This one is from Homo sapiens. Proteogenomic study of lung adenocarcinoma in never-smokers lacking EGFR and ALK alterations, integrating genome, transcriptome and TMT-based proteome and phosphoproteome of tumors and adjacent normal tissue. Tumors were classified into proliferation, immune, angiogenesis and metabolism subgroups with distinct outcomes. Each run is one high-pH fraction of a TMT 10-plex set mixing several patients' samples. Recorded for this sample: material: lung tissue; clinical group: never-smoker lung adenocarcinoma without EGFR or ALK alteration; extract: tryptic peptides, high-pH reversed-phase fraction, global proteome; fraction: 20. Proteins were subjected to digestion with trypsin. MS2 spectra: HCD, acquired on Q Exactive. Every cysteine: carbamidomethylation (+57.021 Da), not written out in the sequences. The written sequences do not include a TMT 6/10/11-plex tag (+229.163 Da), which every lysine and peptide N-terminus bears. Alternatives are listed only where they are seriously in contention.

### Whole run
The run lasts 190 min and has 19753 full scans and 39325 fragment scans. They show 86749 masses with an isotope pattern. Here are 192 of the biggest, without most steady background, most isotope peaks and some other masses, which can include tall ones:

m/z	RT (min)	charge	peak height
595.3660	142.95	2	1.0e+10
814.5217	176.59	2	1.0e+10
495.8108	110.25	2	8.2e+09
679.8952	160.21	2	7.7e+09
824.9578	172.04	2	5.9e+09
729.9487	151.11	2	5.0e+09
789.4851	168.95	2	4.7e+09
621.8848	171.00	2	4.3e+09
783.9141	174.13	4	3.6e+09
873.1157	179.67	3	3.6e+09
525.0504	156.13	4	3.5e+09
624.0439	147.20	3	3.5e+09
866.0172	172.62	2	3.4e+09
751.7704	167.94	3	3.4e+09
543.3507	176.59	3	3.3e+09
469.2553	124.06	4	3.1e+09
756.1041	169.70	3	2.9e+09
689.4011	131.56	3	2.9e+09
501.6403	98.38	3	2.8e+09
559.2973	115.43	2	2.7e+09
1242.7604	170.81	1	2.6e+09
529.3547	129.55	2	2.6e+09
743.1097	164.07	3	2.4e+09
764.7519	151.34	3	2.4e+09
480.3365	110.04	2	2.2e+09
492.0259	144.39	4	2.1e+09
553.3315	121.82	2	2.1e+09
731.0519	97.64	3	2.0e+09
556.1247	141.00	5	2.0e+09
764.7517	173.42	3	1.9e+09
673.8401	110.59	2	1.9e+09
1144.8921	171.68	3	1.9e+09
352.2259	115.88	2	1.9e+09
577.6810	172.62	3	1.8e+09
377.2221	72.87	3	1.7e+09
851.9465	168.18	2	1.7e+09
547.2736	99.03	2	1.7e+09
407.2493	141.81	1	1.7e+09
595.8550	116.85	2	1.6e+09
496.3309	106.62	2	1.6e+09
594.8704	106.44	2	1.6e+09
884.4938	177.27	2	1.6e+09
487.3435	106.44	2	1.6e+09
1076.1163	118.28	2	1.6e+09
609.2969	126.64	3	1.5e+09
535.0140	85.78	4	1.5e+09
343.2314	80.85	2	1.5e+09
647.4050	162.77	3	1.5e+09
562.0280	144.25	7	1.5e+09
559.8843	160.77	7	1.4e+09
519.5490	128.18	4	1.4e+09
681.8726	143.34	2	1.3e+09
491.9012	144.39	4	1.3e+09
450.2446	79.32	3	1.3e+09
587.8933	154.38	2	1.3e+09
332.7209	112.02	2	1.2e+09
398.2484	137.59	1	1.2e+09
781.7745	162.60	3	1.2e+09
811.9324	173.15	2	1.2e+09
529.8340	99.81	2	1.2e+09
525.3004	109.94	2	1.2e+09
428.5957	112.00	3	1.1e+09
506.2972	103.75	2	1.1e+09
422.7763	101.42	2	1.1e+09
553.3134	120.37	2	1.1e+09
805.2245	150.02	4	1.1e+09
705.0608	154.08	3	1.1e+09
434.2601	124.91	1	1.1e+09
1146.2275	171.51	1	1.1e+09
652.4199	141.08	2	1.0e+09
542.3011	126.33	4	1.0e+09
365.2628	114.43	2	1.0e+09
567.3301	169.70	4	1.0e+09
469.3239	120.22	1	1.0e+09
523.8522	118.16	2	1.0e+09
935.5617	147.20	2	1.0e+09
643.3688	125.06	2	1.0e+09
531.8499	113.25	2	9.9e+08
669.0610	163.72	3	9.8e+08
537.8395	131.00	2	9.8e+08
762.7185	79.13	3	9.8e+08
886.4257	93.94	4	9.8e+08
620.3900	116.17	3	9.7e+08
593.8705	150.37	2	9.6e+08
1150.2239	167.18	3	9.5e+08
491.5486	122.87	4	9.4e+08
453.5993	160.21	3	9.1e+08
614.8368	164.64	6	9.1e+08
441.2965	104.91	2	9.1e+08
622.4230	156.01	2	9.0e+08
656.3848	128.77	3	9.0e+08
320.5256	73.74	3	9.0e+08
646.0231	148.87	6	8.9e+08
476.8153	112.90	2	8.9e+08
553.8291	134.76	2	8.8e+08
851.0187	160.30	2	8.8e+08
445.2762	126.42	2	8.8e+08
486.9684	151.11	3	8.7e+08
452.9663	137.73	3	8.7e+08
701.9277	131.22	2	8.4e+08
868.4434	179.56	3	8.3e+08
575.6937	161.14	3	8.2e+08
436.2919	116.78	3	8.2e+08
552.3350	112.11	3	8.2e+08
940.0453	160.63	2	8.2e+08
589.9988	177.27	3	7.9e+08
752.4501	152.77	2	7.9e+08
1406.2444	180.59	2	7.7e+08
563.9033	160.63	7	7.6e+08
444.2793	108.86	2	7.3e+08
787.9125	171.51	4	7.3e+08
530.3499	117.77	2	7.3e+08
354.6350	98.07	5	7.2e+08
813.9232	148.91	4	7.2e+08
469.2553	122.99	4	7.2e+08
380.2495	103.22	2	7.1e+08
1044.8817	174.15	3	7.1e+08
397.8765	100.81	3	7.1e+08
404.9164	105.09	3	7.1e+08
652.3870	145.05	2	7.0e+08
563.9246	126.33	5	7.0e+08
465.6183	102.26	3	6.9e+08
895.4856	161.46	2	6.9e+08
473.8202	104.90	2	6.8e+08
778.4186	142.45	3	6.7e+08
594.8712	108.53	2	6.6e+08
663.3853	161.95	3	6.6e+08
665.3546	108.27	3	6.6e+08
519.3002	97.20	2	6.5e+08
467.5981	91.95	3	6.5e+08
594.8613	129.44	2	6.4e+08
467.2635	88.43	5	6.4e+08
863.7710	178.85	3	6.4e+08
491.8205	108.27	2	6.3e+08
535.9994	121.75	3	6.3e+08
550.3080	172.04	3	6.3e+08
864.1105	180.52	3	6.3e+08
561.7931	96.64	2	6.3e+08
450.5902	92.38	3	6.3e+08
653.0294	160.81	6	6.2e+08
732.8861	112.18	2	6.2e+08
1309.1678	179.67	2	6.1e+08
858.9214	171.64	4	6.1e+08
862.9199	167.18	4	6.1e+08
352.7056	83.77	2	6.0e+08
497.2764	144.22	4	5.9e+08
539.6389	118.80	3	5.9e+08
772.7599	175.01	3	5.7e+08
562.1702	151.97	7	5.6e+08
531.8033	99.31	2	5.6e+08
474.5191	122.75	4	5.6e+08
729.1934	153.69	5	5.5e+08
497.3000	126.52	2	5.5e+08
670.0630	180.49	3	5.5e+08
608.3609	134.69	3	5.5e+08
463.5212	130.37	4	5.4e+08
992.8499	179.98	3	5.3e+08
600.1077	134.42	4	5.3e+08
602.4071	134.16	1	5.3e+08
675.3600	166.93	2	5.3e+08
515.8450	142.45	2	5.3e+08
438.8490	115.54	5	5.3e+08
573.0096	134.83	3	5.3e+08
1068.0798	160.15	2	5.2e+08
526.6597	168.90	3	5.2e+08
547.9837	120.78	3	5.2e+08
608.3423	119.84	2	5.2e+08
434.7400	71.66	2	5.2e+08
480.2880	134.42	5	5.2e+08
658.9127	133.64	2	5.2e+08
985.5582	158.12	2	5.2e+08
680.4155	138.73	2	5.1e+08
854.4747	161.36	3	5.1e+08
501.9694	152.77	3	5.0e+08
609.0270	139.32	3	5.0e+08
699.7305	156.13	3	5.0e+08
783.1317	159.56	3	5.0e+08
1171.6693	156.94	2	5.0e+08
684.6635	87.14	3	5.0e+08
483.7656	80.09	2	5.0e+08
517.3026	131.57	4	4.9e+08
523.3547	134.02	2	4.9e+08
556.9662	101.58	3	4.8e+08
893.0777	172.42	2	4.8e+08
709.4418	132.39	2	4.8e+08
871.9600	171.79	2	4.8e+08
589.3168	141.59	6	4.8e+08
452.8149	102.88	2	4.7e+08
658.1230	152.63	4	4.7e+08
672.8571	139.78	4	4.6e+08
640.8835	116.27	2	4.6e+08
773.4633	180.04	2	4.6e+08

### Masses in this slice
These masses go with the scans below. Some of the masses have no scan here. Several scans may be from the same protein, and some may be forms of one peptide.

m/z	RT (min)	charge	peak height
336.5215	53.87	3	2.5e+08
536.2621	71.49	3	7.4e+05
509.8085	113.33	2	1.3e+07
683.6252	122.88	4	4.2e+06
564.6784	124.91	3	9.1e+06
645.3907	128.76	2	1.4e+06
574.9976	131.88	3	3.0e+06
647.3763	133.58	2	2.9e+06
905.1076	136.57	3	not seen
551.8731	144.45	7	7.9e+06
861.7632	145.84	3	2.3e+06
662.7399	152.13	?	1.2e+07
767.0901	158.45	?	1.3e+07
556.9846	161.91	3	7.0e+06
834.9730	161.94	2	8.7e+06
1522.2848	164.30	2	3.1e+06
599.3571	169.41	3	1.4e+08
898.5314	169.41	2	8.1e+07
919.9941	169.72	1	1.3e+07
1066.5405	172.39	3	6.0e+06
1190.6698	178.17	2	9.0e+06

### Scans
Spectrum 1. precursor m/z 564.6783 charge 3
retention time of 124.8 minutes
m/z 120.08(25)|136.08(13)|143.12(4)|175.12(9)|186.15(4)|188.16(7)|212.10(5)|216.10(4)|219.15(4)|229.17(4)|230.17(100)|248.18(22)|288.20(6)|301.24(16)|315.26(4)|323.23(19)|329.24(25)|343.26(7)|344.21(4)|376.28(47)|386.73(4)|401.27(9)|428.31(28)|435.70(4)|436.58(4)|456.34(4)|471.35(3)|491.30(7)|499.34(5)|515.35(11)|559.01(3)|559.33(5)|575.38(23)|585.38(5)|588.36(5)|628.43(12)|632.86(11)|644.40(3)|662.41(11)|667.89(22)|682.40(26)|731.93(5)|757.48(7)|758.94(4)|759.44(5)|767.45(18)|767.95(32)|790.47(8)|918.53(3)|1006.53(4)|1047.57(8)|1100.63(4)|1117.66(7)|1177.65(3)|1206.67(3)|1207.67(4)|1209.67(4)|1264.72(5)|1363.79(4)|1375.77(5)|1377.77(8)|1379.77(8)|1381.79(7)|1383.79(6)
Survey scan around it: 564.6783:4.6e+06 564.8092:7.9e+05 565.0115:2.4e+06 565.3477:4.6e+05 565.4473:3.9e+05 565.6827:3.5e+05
Call: VVFSQQELRK, 99%
Protein: Methionine-R-sulfoxide reductase B3 (MSRB3, Q8IXL7)
Peak assignments: [(376.28, "y1"), (323.23, "y3^2"), (1117.66, "y7"), (559.33, "y7^2"), (1264.72, "y8"), (632.86, "y8^2"), (1363.79, "y9"), (682.40, "y9^2"), (329.24, "b1"), (428.31, "b2"), (575.38, "b3"), (662.41, "b4"), (790.47, "b5"), (918.53, "b6"), (1047.57, "b7"), (515.35, "y2-NH3"), (628.43, "y3-NH3"), (757.48, "y4-NH3"), (1100.63, "y7-NH3"), (644.40, "b4-H2O"), (301.24, "a1"), (216.10, "SQ internal"), (120.08, "immonium F"), (230.17, "tag ion")]

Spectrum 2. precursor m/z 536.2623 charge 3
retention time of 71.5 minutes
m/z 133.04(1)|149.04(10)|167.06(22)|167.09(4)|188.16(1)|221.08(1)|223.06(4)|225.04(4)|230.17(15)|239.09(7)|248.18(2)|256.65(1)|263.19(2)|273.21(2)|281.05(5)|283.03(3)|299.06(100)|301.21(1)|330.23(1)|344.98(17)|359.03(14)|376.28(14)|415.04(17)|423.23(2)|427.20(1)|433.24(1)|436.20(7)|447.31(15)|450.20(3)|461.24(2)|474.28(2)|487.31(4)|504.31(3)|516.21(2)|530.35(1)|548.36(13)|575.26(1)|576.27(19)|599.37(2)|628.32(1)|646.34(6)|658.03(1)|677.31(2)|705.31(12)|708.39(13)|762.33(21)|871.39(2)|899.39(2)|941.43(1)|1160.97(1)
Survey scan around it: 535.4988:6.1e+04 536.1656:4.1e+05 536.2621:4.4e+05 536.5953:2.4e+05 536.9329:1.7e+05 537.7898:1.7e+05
Call: ACDEGHCTAK, 99%
Protein: Isovaleryl-CoA dehydrogenase, mitochondrial (IVD, P26440)
Peak assignments: [(376.28, "y1"), (447.31, "y2"), (548.36, "y3"), (708.39, "y4"), (423.23, "y5^2"), (436.20, "y9^3"), (301.21, "b1"), (461.24, "b2"), (576.27, "b3"), (705.31, "b4"), (762.33, "b5"), (899.39, "b6"), (450.20, "b6^2"), (530.35, "y3-H2O"), (273.21, "a1"), (433.24, "a2"), (677.31, "a4"), (871.39, "a6"), (133.04, "immonium C(cam)"), (230.17, "tag ion")]

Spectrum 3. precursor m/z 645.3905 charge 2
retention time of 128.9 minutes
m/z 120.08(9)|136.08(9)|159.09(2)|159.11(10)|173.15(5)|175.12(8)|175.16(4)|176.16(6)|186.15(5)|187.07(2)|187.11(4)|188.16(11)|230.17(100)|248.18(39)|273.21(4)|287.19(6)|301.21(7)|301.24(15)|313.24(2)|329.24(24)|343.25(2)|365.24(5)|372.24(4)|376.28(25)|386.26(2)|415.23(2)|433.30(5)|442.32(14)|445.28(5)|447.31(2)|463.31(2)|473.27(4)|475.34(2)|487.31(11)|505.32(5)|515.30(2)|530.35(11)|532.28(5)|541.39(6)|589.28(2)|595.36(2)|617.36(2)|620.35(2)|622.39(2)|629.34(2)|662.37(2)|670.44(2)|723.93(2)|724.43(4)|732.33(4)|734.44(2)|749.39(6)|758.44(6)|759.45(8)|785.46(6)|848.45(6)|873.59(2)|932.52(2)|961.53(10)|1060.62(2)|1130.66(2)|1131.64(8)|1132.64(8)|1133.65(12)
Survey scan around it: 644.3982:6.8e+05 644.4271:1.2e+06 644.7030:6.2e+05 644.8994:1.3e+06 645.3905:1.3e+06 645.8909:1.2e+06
Call: VLEVDEK, 40%; alternatively VLVEDEK, 25%
The peaks leave doubt about the order of one residue pair.
Protein: Phosphoinositide-interacting protein (PIRT, P0C851), if the peptide is right
Peak assignments for the leading candidate: [(376.28, "y1"), (505.32, "y2"), (620.35, "y3"), (848.45, "y5"), (961.53, "y6"), (329.24, "b1"), (442.32, "b2"), (670.44, "b4"), (785.46, "b5"), (487.31, "y2-H2O"), (301.24, "a1"), (230.17, "tag ion")]

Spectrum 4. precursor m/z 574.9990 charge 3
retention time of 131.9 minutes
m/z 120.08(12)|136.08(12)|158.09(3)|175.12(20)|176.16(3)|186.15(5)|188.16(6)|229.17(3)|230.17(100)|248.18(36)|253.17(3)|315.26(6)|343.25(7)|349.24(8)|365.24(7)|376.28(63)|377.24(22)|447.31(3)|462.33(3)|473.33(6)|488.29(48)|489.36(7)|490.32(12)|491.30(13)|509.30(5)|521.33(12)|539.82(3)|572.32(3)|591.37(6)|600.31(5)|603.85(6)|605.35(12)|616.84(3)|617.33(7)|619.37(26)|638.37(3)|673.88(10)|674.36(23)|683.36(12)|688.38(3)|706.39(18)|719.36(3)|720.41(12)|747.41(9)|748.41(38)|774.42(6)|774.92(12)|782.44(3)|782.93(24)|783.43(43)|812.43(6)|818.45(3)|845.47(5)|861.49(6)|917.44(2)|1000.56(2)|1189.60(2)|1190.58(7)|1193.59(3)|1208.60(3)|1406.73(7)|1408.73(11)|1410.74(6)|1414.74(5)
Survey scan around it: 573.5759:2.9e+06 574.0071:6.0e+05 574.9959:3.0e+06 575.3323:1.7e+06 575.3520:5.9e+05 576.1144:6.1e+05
Call: FIEELRTNDK, 99%
Protein: Ubiquitin carboxyl-terminal hydrolase 9X (USP9X, Q93008) (or a close relative)
Peak assignments: [(376.28, "y1"), (491.30, "y2"), (605.35, "y3"), (706.39, "y4"), (488.29, "y6^2"), (617.33, "y8^2"), (673.88, "y9^2"), (377.24, "b1"), (490.32, "b2"), (619.37, "b3"), (748.41, "b4"), (861.49, "b5"), (509.30, "b6^2"), (616.84, "b8^2"), (674.36, "b9^2"), (688.38, "y4-H2O"), (845.47, "y5-NH3"), (1000.56, "b6-NH3"), (349.24, "a1"), (462.33, "a2"), (591.37, "a3"), (720.41, "a4"), (120.08, "immonium F"), (230.17, "tag ion")]

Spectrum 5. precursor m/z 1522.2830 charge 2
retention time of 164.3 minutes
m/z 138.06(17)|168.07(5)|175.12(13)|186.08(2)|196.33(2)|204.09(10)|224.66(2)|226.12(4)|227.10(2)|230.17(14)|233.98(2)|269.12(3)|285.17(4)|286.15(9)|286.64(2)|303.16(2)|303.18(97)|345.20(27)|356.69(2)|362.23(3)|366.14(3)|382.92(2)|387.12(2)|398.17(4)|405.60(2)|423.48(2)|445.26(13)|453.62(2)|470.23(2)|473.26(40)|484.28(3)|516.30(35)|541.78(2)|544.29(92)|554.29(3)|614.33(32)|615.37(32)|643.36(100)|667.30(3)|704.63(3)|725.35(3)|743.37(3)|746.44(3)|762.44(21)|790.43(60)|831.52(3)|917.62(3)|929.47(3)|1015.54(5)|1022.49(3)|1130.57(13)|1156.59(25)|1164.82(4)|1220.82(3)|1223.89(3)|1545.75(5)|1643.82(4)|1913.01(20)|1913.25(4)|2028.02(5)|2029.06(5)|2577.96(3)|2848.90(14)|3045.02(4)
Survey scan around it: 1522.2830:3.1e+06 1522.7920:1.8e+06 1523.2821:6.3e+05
Call: DQAVFPQN(deam)GLVVSSVDVQSVEPVDQR as its M+1 isotope, 90%
Protein: Major vault protein (MVP, Q14764)
Peak assignments: [(175.12, "y1"), (303.18, "y2"), (614.33, "y5"), (743.37, "y6"), (929.47, "y8"), (1156.59, "y10"), (1643.82, "y15"), (1913.01, "y18"), (2028.02, "y19"), (345.20, "b1"), (473.26, "b2"), (544.29, "b3"), (643.36, "b4"), (790.43, "b5"), (1015.54, "b7"), (1130.57, "b8"), (285.17, "y2-H2O"), (286.15, "y2-NH3"), (725.35, "y6-H2O"), (445.26, "a2"), (516.30, "a3"), (615.37, "a4"), (762.44, "a5"), (226.12, "PQ internal"), (227.10, "EP internal"), (398.17, "PQN(deam)G internal"), (230.17, "tag ion")]

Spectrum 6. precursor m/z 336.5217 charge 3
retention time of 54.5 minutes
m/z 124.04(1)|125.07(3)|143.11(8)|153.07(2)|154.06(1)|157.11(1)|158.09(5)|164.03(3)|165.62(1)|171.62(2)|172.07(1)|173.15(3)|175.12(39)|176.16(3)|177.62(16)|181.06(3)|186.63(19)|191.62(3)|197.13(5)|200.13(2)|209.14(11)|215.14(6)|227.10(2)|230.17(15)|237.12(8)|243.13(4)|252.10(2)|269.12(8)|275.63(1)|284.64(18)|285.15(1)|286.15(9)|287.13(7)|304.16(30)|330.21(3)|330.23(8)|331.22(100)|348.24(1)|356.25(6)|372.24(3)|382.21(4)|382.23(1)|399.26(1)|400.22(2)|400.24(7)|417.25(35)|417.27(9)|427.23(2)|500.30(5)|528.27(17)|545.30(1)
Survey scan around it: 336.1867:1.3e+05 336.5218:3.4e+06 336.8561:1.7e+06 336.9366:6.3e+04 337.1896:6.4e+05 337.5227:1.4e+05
Call: not identified

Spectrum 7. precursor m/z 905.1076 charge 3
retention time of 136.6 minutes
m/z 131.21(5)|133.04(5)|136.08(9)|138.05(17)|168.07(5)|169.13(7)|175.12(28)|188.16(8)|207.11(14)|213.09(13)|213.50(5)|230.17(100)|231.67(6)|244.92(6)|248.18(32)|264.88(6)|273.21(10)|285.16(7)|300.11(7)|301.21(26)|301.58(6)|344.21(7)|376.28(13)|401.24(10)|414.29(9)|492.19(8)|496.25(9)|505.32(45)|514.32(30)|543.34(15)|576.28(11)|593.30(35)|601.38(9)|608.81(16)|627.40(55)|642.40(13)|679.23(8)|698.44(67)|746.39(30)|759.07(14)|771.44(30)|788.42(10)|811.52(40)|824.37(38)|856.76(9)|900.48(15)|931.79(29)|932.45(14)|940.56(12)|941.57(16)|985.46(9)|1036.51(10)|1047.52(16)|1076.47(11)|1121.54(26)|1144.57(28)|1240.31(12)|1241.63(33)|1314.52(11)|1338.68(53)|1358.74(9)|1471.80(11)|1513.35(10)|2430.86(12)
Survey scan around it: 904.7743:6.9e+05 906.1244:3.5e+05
Call: NGILAIEGTGSDVDDDM(ox)SGDEK as its M+1 isotope, 90%
Protein: Ubiquitin carboxyl-terminal hydrolase 9X (USP9X, Q93008)
Peak assignments: [(376.28, "y1"), (505.32, "y2"), (344.21, "b1"), (401.24, "b2"), (514.32, "b3"), (627.40, "b4"), (698.44, "b5"), (811.52, "b6"), (940.56, "b7"), (746.39, "y5-H2O"), (230.17, "tag ion"), (941.57, "b7+i")]

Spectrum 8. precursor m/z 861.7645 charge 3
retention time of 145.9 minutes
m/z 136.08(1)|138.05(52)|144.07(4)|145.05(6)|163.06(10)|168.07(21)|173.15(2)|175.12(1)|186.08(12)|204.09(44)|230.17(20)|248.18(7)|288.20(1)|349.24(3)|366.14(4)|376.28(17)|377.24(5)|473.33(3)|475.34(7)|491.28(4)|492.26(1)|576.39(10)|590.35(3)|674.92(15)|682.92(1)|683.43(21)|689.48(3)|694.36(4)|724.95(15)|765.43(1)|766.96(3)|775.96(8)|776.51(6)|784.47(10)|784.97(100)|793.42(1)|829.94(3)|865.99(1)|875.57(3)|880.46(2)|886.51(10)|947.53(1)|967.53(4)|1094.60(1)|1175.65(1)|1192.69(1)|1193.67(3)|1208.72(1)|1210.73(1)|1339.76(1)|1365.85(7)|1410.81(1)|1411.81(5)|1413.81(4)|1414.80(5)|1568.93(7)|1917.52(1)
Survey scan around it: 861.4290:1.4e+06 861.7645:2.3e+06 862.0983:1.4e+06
Call: FN(HexNAc2Hex5)VSLTVK as its M+1 isotope, 90%
Protein: Integrin alpha-1 (ITGA1, P56199)
Peak assignments: [(376.28, "y1"), (475.34, "y2"), (576.39, "y3"), (689.48, "y4"), (776.51, "y5"), (875.57, "y6"), (377.24, "b1"), (491.28, "b2"), (590.35, "b3"), (349.24, "a1"), (138.05, "HexNAc fragment oxonium"), (144.07, "HexNAc fragment oxonium"), (168.07, "HexNAc-2H2O oxonium"), (186.08, "HexNAc-H2O oxonium"), (204.09, "HexNAc oxonium"), (366.14, "HexHexNAc oxonium"), (683.43, "Y0^2"), (784.97, "Y1^2"), (886.51, "Y2^2"), (967.53, "Y3^2"), (1365.85, "Y0"), (1568.93, "Y1"), (230.17, "tag ion")]

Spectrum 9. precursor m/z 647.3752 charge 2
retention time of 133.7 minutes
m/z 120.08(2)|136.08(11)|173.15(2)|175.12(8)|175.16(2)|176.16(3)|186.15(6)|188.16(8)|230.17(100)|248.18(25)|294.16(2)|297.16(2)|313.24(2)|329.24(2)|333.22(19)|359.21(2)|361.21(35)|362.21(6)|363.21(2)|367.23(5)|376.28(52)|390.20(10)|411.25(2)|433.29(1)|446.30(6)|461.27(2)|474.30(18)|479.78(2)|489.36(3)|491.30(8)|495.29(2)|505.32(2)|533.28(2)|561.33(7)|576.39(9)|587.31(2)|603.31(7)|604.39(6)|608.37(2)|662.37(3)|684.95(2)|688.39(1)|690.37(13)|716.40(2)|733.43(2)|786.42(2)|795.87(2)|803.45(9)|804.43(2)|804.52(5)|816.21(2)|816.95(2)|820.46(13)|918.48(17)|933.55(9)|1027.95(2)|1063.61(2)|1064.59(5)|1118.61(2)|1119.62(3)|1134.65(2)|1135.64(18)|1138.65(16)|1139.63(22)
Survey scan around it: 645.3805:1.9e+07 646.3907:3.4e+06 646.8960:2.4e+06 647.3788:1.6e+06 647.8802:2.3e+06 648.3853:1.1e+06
Call: MISEIDK, 99%
Protein: Centrin-2 (CETN2, P41208)
Peak assignments: [(376.28, "y1"), (491.30, "y2"), (604.39, "y3"), (733.43, "y4"), (820.46, "y5"), (933.55, "y6"), (361.21, "b1"), (474.30, "b2"), (561.33, "b3"), (690.37, "b4"), (803.45, "b5"), (918.48, "b6"), (716.40, "y4-NH3"), (333.22, "a1"), (446.30, "a2"), (662.37, "a4"), (230.17, "tag ion")]

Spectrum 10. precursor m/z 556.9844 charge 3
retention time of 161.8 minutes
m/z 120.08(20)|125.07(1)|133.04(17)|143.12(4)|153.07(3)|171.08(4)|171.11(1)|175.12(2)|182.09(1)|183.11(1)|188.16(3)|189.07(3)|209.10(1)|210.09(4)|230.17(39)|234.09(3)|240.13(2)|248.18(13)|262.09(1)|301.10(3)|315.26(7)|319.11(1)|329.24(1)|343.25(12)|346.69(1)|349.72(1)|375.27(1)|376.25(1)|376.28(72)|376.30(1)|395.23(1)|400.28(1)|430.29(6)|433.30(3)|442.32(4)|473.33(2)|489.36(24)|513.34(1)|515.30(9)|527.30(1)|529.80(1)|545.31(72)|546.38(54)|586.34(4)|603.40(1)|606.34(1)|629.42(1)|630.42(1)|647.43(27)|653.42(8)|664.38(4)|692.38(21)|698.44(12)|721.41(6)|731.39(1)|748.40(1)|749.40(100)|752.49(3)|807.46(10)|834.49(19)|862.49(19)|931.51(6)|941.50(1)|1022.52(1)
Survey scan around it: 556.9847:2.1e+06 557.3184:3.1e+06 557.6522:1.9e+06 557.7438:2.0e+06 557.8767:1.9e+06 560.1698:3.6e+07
Call: LSDFGLCTGLK, 99%
Protein: Serine/threonine-protein kinase 38 (STK38, Q15208) (or a close relative)
Peak assignments: [(376.28, "y1"), (489.36, "y2"), (546.38, "y3"), (647.43, "y4"), (807.46, "y5"), (343.25, "b1"), (430.29, "b2"), (545.31, "b3"), (692.38, "b4"), (749.40, "b5"), (862.49, "b6"), (1022.52, "b7"), (629.42, "y4-H2O"), (395.23, "y5-H2O^2"), (527.30, "b3-H2O"), (731.39, "b5-H2O"), (315.26, "a1"), (664.38, "a4"), (721.41, "a5"), (834.49, "a6"), (143.12, "GL-CO internal"), (171.11, "GL internal"), (234.09, "CT-CO internal"), (262.09, "CT internal"), (301.10, "CTG-H2O internal"), (319.11, "CTG internal"), (120.08, "immonium F"), (133.04, "immonium C(cam)"), (230.17, "tag ion")]

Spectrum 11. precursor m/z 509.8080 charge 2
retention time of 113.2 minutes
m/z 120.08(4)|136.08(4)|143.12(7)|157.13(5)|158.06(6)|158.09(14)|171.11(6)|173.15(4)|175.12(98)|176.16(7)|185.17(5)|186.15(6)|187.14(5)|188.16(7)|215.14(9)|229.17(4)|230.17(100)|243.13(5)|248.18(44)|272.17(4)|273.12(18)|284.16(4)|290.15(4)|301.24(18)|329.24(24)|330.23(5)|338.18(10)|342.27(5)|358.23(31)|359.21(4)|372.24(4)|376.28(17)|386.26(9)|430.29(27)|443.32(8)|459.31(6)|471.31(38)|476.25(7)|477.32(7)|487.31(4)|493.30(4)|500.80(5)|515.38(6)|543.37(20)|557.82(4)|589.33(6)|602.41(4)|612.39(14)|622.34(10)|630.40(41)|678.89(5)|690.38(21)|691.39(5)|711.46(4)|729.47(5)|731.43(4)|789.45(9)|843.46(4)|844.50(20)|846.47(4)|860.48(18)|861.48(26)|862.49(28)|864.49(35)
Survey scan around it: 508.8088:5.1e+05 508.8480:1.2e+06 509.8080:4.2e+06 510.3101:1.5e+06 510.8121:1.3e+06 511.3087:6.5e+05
Call: VTISVDR, 99%
Protein: Immunoglobulin heavy variable 4-30-2 (IGHV4-30-2, A0A087WSY4)
Peak assignments: [(175.12, "y1"), (290.15, "y2"), (476.25, "y4"), (589.33, "y5"), (690.38, "y6"), (329.24, "b1"), (430.29, "b2"), (543.37, "b3"), (630.40, "b4"), (729.47, "b5"), (844.50, "b6"), (158.09, "y1-NH3"), (273.12, "y2-NH3"), (612.39, "b4-H2O"), (711.46, "b5-H2O"), (301.24, "a1"), (515.38, "a3"), (602.41, "a4"), (500.80, "precursor-H2O^2"), (230.17, "tag ion")]

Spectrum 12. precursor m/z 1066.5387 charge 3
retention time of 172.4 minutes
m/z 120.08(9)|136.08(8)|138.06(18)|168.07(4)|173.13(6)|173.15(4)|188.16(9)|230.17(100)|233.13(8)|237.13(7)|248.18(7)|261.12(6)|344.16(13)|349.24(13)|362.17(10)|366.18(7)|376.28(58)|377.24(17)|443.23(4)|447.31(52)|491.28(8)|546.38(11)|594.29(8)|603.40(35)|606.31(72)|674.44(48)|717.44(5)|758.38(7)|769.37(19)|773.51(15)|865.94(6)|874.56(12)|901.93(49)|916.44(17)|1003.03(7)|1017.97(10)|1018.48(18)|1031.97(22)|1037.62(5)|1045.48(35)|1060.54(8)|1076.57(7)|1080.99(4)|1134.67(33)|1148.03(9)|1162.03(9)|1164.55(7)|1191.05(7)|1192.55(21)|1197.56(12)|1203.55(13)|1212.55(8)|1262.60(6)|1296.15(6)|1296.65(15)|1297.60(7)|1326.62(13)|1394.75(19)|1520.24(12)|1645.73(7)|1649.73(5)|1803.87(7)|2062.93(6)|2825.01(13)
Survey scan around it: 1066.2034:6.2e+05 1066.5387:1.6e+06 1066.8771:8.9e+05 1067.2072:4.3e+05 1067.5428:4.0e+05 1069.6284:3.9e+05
Call: FNDYFEFPRELDMEPYTVAGVAK as its M+1 isotope, 99%
Protein: Ubiquitin carboxyl-terminal hydrolase 9X (USP9X, Q93008)
Peak assignments: [(376.28, "y1"), (447.31, "y2"), (546.38, "y3"), (603.40, "y4"), (674.44, "y5"), (773.51, "y6"), (874.56, "y7"), (1037.62, "y8"), (1134.67, "y9"), (1394.75, "y11"), (1003.03, "y16^2"), (1076.57, "y17^2"), (1296.15, "y20^2"), (377.24, "b1"), (491.28, "b2"), (606.31, "b3"), (769.37, "b4"), (916.44, "b5"), (1045.48, "b6"), (1192.55, "b7"), (901.93, "b12^2"), (2062.93, "b14"), (1031.97, "b14^2"), (1162.03, "b16^2"), (1212.55, "b17^2"), (1297.60, "b19^2"), (1203.55, "b17-H2O^2"), (349.24, "a1"), (1164.55, "a7"), (1060.54, "precursor-NH3^3"), (233.13, "PY-CO internal"), (261.12, "PY internal"), (344.16, "PYT-H2O internal"), (362.17, "PYT internal"), (120.08, "immonium F"), (136.08, "immonium Y"), (230.17, "tag ion"), (1296.65, "y20^2+i")]

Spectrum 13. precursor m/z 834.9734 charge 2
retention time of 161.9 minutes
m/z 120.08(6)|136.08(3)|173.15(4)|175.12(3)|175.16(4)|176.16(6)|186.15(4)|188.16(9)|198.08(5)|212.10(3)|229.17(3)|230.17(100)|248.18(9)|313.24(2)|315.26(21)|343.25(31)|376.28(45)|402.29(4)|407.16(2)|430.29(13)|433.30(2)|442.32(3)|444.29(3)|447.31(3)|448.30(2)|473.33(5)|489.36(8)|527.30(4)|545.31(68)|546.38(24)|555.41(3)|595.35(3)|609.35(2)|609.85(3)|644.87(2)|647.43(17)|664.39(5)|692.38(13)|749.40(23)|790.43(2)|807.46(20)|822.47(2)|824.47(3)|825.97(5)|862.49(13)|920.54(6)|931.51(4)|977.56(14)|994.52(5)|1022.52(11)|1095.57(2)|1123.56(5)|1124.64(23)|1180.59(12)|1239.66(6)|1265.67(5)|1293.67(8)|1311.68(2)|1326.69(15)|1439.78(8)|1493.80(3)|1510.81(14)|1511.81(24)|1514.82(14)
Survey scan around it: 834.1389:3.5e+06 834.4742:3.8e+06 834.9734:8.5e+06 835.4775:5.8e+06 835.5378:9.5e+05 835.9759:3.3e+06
Same neutral mass as scan 10, in a different charge state and at about the same time. Recurring here: scan 10's b5, b6, b7, y1, y2, y3, y4 and y5.
Call: LSDFGLCTGLK, 99%
Protein: Serine/threonine-protein kinase 38 (STK38, Q15208) (or a close relative)
Peak assignments: [(376.28, "y1"), (489.36, "y2"), (546.38, "y3"), (647.43, "y4"), (807.46, "y5"), (920.54, "y6"), (977.56, "y7"), (1124.64, "y8"), (1239.66, "y9"), (1326.69, "y10"), (343.25, "b1"), (430.29, "b2"), (545.31, "b3"), (692.38, "b4"), (749.40, "b5"), (862.49, "b6"), (1022.52, "b7"), (1123.56, "b8"), (1180.59, "b9"), (1293.67, "b10"), (790.43, "y5-NH3"), (527.30, "b3-H2O"), (315.26, "a1"), (402.29, "a2"), (664.39, "a4"), (994.52, "a7"), (1095.57, "a8"), (1265.67, "a10"), (825.97, "precursor-H2O^2"), (407.16, "SDFG internal"), (120.08, "immonium F"), (230.17, "tag ion")]

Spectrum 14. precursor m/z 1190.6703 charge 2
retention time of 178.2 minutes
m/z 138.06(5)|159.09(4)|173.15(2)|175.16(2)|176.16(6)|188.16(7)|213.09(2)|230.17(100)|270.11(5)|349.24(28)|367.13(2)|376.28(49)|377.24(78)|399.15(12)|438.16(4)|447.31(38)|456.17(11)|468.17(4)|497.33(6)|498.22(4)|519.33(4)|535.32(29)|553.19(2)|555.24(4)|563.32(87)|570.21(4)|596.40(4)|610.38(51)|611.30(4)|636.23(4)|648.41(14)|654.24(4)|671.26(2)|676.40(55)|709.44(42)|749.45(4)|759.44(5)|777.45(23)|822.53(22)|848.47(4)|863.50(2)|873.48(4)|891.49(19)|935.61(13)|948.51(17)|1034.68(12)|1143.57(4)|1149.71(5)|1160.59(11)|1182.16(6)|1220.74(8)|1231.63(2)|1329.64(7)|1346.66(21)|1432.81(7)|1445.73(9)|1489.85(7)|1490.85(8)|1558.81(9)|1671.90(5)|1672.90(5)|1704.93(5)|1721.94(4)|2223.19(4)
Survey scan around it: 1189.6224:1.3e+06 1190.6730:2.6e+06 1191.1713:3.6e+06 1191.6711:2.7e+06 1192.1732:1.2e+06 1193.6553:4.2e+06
Call: FWITNGPDADVLIVYAK, 99%
Protein: Isovaleryl-CoA dehydrogenase, mitochondrial (IVD, P26440)
Peak assignments: [(376.28, "y1"), (447.31, "y2"), (610.38, "y3"), (709.44, "y4"), (822.53, "y5"), (935.61, "y6"), (1034.68, "y7"), (1149.71, "y8"), (1220.74, "y9"), (1432.81, "y11"), (1489.85, "y12"), (1704.93, "y14"), (377.24, "b1"), (563.32, "b2"), (676.40, "b3"), (777.45, "b4"), (891.49, "b5"), (948.51, "b6"), (1160.59, "b8"), (1231.63, "b9"), (1346.66, "b10"), (1445.73, "b11"), (1558.81, "b12"), (1671.90, "b13"), (759.44, "b4-H2O"), (873.48, "b5-H2O"), (1143.57, "b8-NH3"), (1329.64, "b10-NH3"), (349.24, "a1"), (535.32, "a2"), (648.41, "a3"), (749.45, "a4"), (863.50, "a5"), (1182.16, "precursor-NH3^2"), (213.09, "PD internal"), (270.11, "GPD internal"), (399.15, "PDAD internal"), (498.22, "PDADV internal"), (611.30, "PDADVL internal"), (159.09, "immonium W"), (230.17, "tag ion"), (1490.85, "y12+i"), (1672.90, "b13+i")]

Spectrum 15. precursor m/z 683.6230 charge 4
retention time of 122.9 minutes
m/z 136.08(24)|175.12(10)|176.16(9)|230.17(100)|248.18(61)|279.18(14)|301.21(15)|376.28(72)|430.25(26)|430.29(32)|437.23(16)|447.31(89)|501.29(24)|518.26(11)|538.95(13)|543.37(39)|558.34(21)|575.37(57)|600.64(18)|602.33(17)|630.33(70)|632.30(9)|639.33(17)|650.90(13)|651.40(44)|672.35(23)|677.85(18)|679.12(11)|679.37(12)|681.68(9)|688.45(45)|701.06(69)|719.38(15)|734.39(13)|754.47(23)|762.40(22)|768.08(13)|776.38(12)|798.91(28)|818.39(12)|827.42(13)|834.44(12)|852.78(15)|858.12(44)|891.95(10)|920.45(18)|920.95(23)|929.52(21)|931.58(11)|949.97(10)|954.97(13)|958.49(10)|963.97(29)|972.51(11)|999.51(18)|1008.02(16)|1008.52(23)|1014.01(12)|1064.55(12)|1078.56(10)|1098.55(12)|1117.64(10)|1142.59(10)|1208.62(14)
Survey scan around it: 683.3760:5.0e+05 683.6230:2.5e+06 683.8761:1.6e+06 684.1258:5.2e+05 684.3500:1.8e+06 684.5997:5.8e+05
Call: AEAESRAEAARIEGEGSVLQAK as its M+1 isotope, 99%
Protein: Major vault protein (MVP, Q14764)
Peak assignments: [(376.28, "y1"), (447.31, "y2"), (575.37, "y3"), (688.45, "y4"), (931.58, "y7"), (1117.64, "y9"), (929.52, "y16^2"), (701.06, "y18^3"), (301.21, "b1"), (430.25, "b2"), (501.29, "b3"), (630.33, "b4"), (437.23, "b6^2"), (600.64, "b15^3"), (681.68, "b18^3"), (1078.56, "b19^2"), (719.38, "b19^3"), (1142.59, "b20^2"), (430.29, "y2-NH3"), (558.34, "y3-NH3"), (677.85, "b11-NH3^2"), (734.39, "b12-NH3^2"), (798.91, "b13-NH3^2"), (827.42, "b14-NH3^2"), (891.95, "b15-NH3^2"), (920.45, "b16-NH3^2"), (963.97, "b17-NH3^2"), (602.33, "a4"), (679.12, "precursor-NH3^4"), (230.17, "tag ion"), (679.37, "precursor-NH3^4+i"), (920.95, "b16-NH3^2+i")]

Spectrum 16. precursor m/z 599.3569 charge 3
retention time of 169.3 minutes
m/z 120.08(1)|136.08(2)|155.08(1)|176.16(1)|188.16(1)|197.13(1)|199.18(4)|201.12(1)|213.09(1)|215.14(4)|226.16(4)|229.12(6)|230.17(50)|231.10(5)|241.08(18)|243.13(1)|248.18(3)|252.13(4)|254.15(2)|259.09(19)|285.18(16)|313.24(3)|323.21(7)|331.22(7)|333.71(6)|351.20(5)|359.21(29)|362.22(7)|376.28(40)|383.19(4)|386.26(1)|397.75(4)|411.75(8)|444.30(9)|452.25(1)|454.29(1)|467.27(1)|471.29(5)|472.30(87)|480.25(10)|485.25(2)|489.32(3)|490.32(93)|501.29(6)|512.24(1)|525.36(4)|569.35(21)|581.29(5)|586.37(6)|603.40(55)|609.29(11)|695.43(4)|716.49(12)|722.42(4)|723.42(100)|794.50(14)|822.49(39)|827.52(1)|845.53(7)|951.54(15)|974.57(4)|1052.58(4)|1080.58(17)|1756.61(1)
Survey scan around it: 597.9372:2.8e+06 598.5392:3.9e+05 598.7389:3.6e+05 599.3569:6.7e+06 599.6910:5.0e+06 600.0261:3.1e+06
Call: ELPPGVEELLNK, 99%
Protein: Major vault protein (MVP, Q14764)
Peak assignments: [(376.28, "y1"), (490.32, "y2"), (603.40, "y3"), (716.49, "y4"), (845.53, "y5"), (974.57, "y6"), (359.21, "b1"), (472.30, "b2"), (569.35, "b3"), (723.42, "b5"), (822.49, "b6"), (951.54, "b7"), (1080.58, "b8"), (586.37, "y3-NH3"), (827.52, "y5-H2O"), (454.29, "b2-H2O"), (331.22, "a1"), (444.30, "a2"), (695.43, "a5"), (794.50, "a6"), (1052.58, "a8"), (155.08, "PG internal"), (201.12, "VE-CO internal"), (215.14, "EL-CO internal"), (229.12, "VE internal"), (231.10, "EE-CO internal"), (241.08, "EE-H2O internal"), (243.13, "EL internal"), (252.13, "PPG internal"), (254.15, "PGV internal"), (259.09, "EE internal"), (351.20, "PPGV internal"), (383.19, "PGVE internal"), (480.25, "PPGVE internal"), (512.24, "PGVEE internal"), (609.29, "PPGVEE internal"), (230.17, "tag ion")]

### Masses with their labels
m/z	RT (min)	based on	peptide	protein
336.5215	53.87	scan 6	unassigned	-
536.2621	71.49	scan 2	ACDEGHCTAK	IVD
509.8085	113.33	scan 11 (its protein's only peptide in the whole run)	VTISVDR	IGHV4-30-2 (rests on one peptide)
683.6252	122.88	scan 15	AEAESRAEAARIEGEGSVLQAK as its M+1 isotope	MVP
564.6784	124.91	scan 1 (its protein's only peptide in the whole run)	VVFSQQELRK	MSRB3 (rests on one peptide)
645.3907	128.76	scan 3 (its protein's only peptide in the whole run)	VLEVDEK (only a guess)	PIRT, if the peptide is right (rests on one peptide)
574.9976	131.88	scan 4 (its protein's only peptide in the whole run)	FIEELRTNDK	USP9X (or a close relative) (rests on one peptide)
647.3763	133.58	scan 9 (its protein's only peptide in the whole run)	MISEIDK	CETN2 (rests on one peptide)
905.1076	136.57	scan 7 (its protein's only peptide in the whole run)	NGILAIEGTGSDVDDDM(ox)SGDEK as its M+1 isotope	USP9X (rests on one peptide)
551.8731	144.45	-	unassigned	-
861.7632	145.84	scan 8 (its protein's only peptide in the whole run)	FN(HexNAc2Hex5)VSLTVK as its M+1 isotope	ITGA1 (rests on one peptide)
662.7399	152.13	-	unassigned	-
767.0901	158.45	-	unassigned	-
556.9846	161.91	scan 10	LSDFGLCTGLK	STK38 (or a close relative)
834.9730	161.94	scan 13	LSDFGLCTGLK	STK38 (or a close relative)
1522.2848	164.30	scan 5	DQAVFPQN(deam)GLVVSSVDVQSVEPVDQR as its M+1 isotope	MVP
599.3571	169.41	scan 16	ELPPGVEELLNK	MVP
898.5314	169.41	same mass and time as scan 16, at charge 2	ELPPGVEELLNK	MVP
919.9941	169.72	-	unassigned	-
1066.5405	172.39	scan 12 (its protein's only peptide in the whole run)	FNDYFEFPRELDMEPYTVAGVAK as its M+1 isotope	USP9X (rests on one peptide)
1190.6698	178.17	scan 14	FWITNGPDADVLIVYAK	IVD

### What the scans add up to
- Scans 2 and 14: 2 peptides of Isovaleryl-CoA dehydrogenase, mitochondrial (IVD, P26440). These scans cover residues 197-213 and 349-358 of its 426 residues.
- Scans 4, 7 and 12: 3 peptides of Ubiquitin carboxyl-terminal hydrolase 9X (USP9X, Q93008). These scans cover residues 555-564, 1583-1604 and 1812-1834 of its 2554 residues. 1 of the peptides could also come from a close relative.
- Scans 5, 15 and 16: 3 peptides of Major vault protein (MVP, Q14764). These scans cover residues 418-429, 624-649 and 724-745 of its 893 residues.